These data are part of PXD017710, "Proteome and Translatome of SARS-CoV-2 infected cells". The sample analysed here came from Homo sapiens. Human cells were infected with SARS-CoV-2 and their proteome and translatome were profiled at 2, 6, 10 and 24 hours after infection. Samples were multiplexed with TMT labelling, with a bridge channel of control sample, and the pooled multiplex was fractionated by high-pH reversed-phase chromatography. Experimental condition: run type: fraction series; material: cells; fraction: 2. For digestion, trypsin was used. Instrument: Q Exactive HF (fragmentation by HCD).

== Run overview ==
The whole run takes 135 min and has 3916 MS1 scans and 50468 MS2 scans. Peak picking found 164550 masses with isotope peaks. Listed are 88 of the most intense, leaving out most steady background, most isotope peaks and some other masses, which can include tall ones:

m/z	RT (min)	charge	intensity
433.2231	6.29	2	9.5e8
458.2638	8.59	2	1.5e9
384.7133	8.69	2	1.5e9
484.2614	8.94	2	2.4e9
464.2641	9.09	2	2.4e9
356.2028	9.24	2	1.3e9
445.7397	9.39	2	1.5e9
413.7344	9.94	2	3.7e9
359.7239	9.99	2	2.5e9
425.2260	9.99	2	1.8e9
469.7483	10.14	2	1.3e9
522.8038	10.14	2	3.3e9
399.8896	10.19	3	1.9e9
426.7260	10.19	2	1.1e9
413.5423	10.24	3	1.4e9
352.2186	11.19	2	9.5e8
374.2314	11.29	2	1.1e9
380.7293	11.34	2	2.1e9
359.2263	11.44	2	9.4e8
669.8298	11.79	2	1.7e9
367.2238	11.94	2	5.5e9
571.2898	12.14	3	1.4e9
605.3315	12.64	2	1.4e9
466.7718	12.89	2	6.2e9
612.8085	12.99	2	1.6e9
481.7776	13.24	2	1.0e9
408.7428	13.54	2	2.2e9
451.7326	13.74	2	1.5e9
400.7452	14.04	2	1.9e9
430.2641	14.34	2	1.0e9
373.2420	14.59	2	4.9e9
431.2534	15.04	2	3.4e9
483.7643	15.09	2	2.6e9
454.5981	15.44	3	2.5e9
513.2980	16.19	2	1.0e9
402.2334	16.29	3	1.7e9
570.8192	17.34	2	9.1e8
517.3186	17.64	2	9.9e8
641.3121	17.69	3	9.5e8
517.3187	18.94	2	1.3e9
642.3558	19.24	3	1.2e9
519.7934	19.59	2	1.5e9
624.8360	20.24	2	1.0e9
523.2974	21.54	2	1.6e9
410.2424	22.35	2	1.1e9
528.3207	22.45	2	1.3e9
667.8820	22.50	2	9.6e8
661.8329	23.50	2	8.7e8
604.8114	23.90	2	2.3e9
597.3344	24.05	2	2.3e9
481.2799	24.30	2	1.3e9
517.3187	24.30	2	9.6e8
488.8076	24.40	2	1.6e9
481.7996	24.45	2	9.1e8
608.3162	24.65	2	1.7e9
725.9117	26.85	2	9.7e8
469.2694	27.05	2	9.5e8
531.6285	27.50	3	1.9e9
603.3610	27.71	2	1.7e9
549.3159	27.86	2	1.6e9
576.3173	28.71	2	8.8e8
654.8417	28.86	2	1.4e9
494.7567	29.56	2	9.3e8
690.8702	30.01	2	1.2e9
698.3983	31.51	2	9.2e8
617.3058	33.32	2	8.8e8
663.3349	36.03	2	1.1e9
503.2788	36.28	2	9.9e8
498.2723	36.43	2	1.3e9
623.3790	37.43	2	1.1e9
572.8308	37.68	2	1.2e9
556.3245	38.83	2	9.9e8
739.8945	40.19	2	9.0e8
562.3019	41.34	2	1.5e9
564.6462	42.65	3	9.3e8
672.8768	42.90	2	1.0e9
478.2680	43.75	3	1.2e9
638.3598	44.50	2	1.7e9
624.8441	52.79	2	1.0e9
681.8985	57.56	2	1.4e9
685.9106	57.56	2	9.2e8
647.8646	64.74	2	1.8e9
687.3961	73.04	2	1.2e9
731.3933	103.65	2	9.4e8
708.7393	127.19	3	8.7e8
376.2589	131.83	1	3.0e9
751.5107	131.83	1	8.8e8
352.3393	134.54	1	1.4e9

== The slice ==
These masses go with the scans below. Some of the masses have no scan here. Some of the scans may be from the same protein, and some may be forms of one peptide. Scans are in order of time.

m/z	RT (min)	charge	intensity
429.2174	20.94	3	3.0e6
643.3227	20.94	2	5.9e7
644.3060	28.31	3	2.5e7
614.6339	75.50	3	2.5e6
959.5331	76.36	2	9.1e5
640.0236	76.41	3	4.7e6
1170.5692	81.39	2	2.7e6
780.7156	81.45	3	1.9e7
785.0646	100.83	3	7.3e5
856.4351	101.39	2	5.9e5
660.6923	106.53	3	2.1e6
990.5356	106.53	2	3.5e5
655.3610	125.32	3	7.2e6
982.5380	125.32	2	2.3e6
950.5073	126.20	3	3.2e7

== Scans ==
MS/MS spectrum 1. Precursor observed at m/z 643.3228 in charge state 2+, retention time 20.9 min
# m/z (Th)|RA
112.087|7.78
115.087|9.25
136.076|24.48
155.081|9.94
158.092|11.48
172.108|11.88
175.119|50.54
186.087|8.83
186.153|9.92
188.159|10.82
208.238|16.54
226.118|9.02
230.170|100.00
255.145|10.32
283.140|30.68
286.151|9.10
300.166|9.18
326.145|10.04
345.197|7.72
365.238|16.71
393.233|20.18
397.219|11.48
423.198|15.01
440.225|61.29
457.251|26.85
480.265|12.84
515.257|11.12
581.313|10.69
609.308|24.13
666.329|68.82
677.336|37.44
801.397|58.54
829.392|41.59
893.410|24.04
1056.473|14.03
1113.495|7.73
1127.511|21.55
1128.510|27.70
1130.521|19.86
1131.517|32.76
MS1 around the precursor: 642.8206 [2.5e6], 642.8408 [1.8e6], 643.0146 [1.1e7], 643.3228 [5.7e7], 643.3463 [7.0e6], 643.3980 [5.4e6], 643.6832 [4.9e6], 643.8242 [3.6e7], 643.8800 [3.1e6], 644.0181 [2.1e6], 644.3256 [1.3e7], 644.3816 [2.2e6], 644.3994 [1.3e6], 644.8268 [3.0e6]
Candidate: (tmt)-YSEGYPGQR (prob. 0.99)
Source protein: Serine hydroxymethyltransferase, cytosolic (SHMT1, P34896)
Assignments: 175.12 y1 | 457.25 y4 | 677.34 y6 | 893.41 y8 | 393.23 b1 | 480.27 b2 | 609.31 b3 | 666.33 b4 | 829.39 b5 | 158.09 y1-NH3 | 286.15 y2-NH3 | 440.23 y4-NH3 | 365.24 a1 | 581.31 a3 | 801.40 a5 | 155.08 PG internal | 186.09 GQ internal | 283.14 PGQ internal | 112.09 imm. R-NH3 | 136.08 imm. Y | 230.17 tag ion

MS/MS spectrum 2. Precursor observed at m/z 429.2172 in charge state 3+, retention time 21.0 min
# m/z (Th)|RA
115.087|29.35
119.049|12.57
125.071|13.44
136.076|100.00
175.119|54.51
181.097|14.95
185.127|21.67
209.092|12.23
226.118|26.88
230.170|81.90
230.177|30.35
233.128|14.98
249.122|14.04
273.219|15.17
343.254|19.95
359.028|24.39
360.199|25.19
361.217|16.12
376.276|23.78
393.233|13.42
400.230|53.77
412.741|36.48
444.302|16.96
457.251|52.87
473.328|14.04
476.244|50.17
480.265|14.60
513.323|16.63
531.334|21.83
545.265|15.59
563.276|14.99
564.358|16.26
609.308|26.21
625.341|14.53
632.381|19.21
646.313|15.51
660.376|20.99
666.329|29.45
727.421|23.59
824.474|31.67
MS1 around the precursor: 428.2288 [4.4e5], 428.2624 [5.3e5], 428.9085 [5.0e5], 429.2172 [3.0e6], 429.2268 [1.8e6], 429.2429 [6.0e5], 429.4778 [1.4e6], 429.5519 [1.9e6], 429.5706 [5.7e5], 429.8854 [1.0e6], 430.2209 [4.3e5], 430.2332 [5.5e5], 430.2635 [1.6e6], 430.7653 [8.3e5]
Same neutral mass as scan 1, in a different charge state and at about the same time. Shared peaks include scan 1's b1, b2, b3, b4, y1 and y4.
Candidate: (tmt)-YSEGYPGQR (prob. 0.99)
Source protein: Serine hydroxymethyltransferase, cytosolic (SHMT1, P34896)
Assignments: 175.12 y1 | 360.20 y3 | 457.25 y4 | 393.23 b1 | 480.27 b2 | 609.31 b3 | 666.33 b4 | 136.08 imm. Y | 230.17 tag ion

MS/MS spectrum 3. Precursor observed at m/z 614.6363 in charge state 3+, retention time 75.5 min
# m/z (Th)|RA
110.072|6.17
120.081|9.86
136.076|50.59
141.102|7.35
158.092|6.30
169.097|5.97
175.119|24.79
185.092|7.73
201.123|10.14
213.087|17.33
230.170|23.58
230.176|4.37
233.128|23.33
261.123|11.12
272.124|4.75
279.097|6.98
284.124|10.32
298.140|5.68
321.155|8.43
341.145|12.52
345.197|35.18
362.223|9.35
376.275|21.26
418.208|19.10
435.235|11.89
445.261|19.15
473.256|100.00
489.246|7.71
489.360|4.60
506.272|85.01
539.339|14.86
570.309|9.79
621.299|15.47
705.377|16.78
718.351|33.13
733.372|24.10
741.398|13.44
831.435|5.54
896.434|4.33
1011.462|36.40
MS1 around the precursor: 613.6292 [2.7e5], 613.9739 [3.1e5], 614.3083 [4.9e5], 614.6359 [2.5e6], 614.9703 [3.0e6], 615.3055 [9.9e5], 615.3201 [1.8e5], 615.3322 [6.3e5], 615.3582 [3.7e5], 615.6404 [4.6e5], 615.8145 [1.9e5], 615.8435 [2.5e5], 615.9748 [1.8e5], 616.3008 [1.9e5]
Candidate: (tmt)-DQPYYDIPDAPYR (prob. 0.99)
Source protein: Phosphatidylinositol 4-kinase alpha (PI4KA, P42356)
Assignments: 175.12 y1 | 435.24 y3 | 506.27 y4 | 621.30 y5 | 718.35 y6 | 831.44 y7 | 345.20 b1 | 473.26 b2 | 570.31 b3 | 733.37 b4 | 896.43 b5 | 1011.46 b6 | 158.09 y1-NH3 | 321.16 y2-NH3 | 418.21 y3-NH3 | 489.25 y4-NH3 | 445.26 a2 | 705.38 a4 | 141.10 AP-CO internal | 169.10 AP internal | 185.09 PD-CO internal | 213.09 PD internal | 233.13 PY-CO internal | 261.12 PY internal | 279.10 YD internal | 284.12 PDA internal | 136.08 imm. Y | 230.17 tag ion

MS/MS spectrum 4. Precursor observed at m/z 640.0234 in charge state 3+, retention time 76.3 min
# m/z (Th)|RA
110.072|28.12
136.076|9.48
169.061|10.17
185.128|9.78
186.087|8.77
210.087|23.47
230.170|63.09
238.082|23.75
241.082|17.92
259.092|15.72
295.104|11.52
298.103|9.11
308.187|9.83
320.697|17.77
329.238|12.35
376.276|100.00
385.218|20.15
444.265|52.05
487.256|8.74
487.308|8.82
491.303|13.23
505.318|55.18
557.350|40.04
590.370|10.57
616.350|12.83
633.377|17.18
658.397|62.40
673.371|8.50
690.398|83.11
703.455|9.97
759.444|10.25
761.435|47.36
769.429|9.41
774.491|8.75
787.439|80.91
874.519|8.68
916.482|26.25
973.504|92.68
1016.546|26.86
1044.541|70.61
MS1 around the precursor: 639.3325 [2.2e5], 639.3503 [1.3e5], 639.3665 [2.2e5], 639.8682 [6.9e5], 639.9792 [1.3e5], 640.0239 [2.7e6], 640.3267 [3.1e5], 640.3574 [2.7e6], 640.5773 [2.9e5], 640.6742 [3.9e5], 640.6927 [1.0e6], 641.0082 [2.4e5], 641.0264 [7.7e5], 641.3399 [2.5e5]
Candidate: (tmt)-VDLTEEGALAGQEK(tmt) (prob. 0.99)
Source protein: Ras-related protein Rab-20 (RAB20, Q9NX57)
Assignments: 376.28 y1 | 505.32 y2 | 633.38 y3 | 690.40 y4 | 761.44 y5 | 874.52 y6 | 329.24 b1 | 444.27 b2 | 557.35 b3 | 658.40 b4 | 787.44 b5 | 916.48 b6 | 973.50 b7 | 1044.54 b8 | 487.31 y2-H2O | 616.35 y3-NH3 | 308.19 y3-H2O^2 | 673.37 y4-NH3 | 769.43 b5-H2O | 759.44 a5 | 1016.55 a8 | 185.13 AL internal | 186.09 GQ internal | 241.08 EE-H2O internal | 259.09 EE internal | 230.17 tag ion

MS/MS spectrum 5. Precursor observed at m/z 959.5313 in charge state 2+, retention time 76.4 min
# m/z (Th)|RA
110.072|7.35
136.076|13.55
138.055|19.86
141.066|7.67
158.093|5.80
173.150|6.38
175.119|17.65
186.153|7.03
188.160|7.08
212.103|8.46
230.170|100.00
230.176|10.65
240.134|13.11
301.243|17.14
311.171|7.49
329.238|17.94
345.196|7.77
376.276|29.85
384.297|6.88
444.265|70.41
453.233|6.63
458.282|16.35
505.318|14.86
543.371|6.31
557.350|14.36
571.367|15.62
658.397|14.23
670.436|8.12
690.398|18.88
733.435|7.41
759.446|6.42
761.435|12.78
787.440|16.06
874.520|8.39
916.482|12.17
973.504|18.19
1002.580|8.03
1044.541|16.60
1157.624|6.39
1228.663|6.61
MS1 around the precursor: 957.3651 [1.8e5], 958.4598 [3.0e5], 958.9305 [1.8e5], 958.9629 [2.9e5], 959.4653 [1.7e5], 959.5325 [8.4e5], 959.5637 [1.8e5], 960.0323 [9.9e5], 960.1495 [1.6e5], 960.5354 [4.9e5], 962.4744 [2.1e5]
The same neutral mass as scan 4, in a different charge state and at about the same time. Recurring here: scan 4's b6, b7, b8, y1, y2, y4, y5 and y6.
Candidate: (tmt)-VDLTEEGALAGQEK(tmt) (prob. 0.99)
Source protein: Ras-related protein Rab-20 (RAB20, Q9NX57)
Assignments: 376.28 y1 | 505.32 y2 | 690.40 y4 | 761.44 y5 | 874.52 y6 | 1002.58 y8 | 329.24 b1 | 444.27 b2 | 557.35 b3 | 658.40 b4 | 787.44 b5 | 916.48 b6 | 973.50 b7 | 1044.54 b8 | 1157.62 b9 | 1228.66 b10 | 301.24 a1 | 759.45 a5 | 230.17 tag ion

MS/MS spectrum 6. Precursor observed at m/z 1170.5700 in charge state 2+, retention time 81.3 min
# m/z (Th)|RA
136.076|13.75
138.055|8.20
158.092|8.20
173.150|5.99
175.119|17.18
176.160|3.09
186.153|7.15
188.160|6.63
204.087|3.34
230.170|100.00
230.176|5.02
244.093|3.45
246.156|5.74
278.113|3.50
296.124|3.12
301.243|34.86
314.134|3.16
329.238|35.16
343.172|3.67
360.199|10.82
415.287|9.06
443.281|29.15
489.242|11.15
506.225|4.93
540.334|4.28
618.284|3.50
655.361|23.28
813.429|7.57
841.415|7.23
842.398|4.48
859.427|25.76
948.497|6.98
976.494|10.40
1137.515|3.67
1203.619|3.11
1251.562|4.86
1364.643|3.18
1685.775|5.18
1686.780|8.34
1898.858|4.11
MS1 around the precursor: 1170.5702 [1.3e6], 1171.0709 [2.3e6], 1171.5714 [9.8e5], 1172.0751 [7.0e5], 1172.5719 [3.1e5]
Candidate: (tmt)-VNPDTGYINYDQLEENAR (prob. 0.99)
Source protein: Serine hydroxymethyltransferase, cytosolic (SHMT1, P34896)
Assignments: 175.12 y1 | 246.16 y2 | 360.20 y3 | 489.24 y4 | 618.28 y5 | 859.43 y7 | 1137.52 y9 | 1251.56 y10 | 1364.64 y11 | 1685.78 y14 | 329.24 b1 | 443.28 b2 | 540.33 b3 | 655.36 b4 | 813.43 b6 | 976.49 b7 | 1203.62 b9 | 158.09 y1-NH3 | 343.17 y3-NH3 | 841.42 y7-H2O | 842.40 y7-NH3 | 301.24 a1 | 415.29 a2 | 948.50 a7 | 244.09 DQ internal | 278.11 NY internal | 296.12 PDT-H2O internal | 314.13 PDT internal | 506.23 INYD internal | 136.08 imm. Y | 230.17 tag ion | 1686.78 y14 M+1

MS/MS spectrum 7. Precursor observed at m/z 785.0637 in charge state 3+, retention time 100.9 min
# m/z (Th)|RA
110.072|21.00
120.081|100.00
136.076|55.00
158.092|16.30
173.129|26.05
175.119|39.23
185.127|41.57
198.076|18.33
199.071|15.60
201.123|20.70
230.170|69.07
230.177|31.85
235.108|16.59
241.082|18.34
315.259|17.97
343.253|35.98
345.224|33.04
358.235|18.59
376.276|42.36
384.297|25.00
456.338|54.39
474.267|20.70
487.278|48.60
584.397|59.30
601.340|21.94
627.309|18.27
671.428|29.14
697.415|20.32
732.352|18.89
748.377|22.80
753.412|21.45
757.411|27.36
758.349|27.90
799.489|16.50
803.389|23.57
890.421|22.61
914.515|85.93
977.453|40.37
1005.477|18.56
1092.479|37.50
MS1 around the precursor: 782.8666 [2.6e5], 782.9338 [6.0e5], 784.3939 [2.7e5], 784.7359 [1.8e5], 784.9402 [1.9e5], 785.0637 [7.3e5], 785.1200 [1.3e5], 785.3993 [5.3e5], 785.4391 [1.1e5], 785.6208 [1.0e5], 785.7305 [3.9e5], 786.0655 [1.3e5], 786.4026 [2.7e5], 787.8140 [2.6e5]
Candidate: (tmt)-ILQSQDFSLDSSAEEEGLR (prob. 0.99)
Source protein: EEIG family member 2 (EEIG2, Q5T8I3)
Assignments: 175.12 y1 | 345.22 y3 | 474.27 y4 | 732.35 y6 | 803.39 y7 | 890.42 y8 | 977.45 y9 | 1092.48 y10 | 343.25 b1 | 456.34 b2 | 584.40 b3 | 671.43 b4 | 799.49 b5 | 914.52 b6 | 158.09 y1-NH3 | 315.26 a1 | 173.13 SL-CO internal | 201.12 SL internal | 235.11 FS internal | 120.08 imm. F | 230.17 tag ion

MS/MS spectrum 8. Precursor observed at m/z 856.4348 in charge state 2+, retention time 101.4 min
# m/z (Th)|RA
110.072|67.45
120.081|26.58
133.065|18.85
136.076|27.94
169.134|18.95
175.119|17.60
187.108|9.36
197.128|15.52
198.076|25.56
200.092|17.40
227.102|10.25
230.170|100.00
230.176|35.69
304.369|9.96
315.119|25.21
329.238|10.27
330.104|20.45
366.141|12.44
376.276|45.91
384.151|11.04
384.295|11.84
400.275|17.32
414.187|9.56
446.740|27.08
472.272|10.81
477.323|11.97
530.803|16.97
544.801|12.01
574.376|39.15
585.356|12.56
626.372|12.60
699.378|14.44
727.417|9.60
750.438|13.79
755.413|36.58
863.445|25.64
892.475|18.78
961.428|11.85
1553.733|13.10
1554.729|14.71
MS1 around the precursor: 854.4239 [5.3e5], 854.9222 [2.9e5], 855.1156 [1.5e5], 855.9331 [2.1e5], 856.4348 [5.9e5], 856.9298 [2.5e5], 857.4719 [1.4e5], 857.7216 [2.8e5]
Candidate: none found

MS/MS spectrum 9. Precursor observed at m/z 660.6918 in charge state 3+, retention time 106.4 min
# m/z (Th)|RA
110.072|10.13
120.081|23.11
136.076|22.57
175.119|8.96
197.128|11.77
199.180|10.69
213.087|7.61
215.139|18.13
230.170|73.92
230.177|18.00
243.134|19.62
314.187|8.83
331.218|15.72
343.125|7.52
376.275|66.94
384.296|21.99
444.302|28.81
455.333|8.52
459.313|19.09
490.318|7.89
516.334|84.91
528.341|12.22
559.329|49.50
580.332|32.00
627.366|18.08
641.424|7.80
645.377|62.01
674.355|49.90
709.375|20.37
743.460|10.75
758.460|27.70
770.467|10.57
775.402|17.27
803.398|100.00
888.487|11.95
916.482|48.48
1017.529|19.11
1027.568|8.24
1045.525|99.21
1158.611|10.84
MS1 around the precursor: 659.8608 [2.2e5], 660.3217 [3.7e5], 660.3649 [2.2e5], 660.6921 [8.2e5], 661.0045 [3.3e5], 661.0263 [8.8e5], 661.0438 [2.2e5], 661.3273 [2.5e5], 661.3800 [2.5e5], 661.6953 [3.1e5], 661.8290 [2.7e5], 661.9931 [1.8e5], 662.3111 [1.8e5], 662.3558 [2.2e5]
Candidate: (tmt)-TLN(deam)DELEIIEGM(ox)K(tmt) (prob. 0.99)
Source protein: 60 kDa heat shock protein, mitochondrial (HSPD1, P10809)
Assignments: 376.28 y1 | 580.33 y3 | 709.38 y4 | 331.22 b1 | 444.30 b2 | 559.33 b3 | 674.36 b4 | 803.40 b5 | 916.48 b6 | 1045.53 b7 | 1158.61 b8 | 459.31 y2-CH4SO | 516.33 y3-CH4SO | 645.38 y4-CH4SO | 758.46 y5-CH4SO | 775.40 a5 | 888.49 a6 | 1017.53 a7 | 215.14 EL-CO internal | 243.13 EL internal | 230.17 tag ion

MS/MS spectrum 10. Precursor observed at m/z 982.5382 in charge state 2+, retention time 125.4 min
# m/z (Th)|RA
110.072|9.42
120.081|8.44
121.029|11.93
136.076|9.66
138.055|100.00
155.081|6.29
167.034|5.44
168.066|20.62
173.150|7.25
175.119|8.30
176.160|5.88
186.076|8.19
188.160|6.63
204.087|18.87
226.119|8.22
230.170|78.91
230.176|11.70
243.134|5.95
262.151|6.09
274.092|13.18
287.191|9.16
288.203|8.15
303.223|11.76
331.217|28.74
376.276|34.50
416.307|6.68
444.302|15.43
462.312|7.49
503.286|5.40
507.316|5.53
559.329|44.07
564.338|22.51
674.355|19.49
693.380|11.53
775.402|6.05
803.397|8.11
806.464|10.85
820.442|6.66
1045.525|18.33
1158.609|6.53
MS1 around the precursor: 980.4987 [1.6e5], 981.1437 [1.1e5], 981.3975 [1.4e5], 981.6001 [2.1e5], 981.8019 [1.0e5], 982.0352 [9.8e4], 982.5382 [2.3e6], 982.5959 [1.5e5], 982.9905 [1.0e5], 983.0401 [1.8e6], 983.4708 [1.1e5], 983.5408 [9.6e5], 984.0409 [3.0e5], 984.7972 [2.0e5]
Compared with scan 9, this peptide measures about 15.99 Da lighter. Recurring here: that scan's b1, b2, b3, b4, b5, b7, b8 and y1. Moved by the same mass: scan 9's y3 to 564.34, y4 to 693.38.
Candidate: (tmt)-TLN(deam)DELEIIEGMK(tmt) (prob. 0.99)
Source protein: 60 kDa heat shock protein, mitochondrial (HSPD1, P10809)
Assignments: 376.28 y1 | 507.32 y2 | 564.34 y3 | 693.38 y4 | 806.46 y5 | 331.22 b1 | 444.30 b2 | 559.33 b3 | 674.36 b4 | 803.40 b5 | 1045.53 b7 | 1158.61 b8 | 303.22 a1 | 416.31 a2 | 775.40 a5 | 230.17 tag ion

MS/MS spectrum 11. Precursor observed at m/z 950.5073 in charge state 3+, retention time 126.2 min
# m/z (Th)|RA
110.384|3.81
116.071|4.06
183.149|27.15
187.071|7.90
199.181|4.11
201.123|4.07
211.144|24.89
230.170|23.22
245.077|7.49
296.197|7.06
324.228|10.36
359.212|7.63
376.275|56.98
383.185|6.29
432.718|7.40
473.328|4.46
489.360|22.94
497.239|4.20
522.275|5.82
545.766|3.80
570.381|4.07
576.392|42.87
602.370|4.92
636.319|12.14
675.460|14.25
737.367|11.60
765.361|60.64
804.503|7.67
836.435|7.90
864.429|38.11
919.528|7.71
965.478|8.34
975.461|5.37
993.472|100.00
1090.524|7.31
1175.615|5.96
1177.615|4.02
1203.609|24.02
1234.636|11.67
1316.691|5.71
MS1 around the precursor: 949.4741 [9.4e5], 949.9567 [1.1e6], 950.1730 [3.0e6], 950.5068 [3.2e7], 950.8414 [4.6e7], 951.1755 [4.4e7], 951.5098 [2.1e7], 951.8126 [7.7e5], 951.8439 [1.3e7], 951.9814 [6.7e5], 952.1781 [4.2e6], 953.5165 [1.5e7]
Candidate: (tmt)-EYNEVEPIILSVGEEDEVSIK(tmt) (prob. 0.99)
Source protein: GDP-L-fucose synthase (GFUS, Q13630)
Assignments: 376.28 y1 | 489.36 y2 | 576.39 y3 | 675.46 y4 | 804.50 y5 | 919.53 y6 | 1177.62 y8 | 1234.64 y9 | 359.21 b1 | 522.28 b2 | 636.32 b3 | 765.36 b4 | 864.43 b5 | 993.47 b6 | 1090.52 b7 | 1203.61 b8 | 1316.69 b9 | 975.46 b6-H2O | 737.37 a4 | 836.44 a5 | 965.48 a6 | 1175.62 a8 | 183.15 PI-CO internal | 187.07 GE internal | 201.12 LS internal | 211.14 PI internal | 245.08 ED internal | 324.23 PII internal | 230.17 tag ion

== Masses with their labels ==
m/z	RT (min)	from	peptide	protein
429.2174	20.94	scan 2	(tmt)-YSEGYPGQR	SHMT1
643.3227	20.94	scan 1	(tmt)-YSEGYPGQR	SHMT1
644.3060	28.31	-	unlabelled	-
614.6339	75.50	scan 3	(tmt)-DQPYYDIPDAPYR	PI4KA
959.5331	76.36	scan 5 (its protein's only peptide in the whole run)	(tmt)-VDLTEEGALAGQEK(tmt)	RAB20 (rests on one peptide)
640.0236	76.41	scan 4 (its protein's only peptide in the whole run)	(tmt)-VDLTEEGALAGQEK(tmt)	RAB20 (rests on one peptide)
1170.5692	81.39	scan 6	(tmt)-VNPDTGYINYDQLEENAR	SHMT1
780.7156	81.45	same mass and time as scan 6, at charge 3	(tmt)-VNPDTGYINYDQLEENAR	SHMT1
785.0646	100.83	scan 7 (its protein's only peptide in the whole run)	(tmt)-ILQSQDFSLDSSAEEEGLR	EEIG2 (rests on one peptide)
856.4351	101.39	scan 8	unlabelled	-
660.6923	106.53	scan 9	(tmt)-TLN(deam)DELEIIEGM(ox)K(tmt)	HSPD1
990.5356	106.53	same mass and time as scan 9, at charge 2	(tmt)-TLN(deam)DELEIIEGM(ox)K(tmt)	HSPD1
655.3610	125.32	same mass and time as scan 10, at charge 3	(tmt)-TLN(deam)DELEIIEGMK(tmt)	HSPD1
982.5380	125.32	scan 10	(tmt)-TLN(deam)DELEIIEGMK(tmt)	HSPD1
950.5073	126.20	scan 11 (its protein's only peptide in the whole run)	(tmt)-EYNEVEPIILSVGEEDEVSIK(tmt)	GFUS (rests on one peptide)

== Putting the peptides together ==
- Scans 1, 2 and 6: 2 peptides of Serine hydroxymethyltransferase, cytosolic (SHMT1, P34896). These scans cover residues 73-81 and 174-191 of its 483 residues.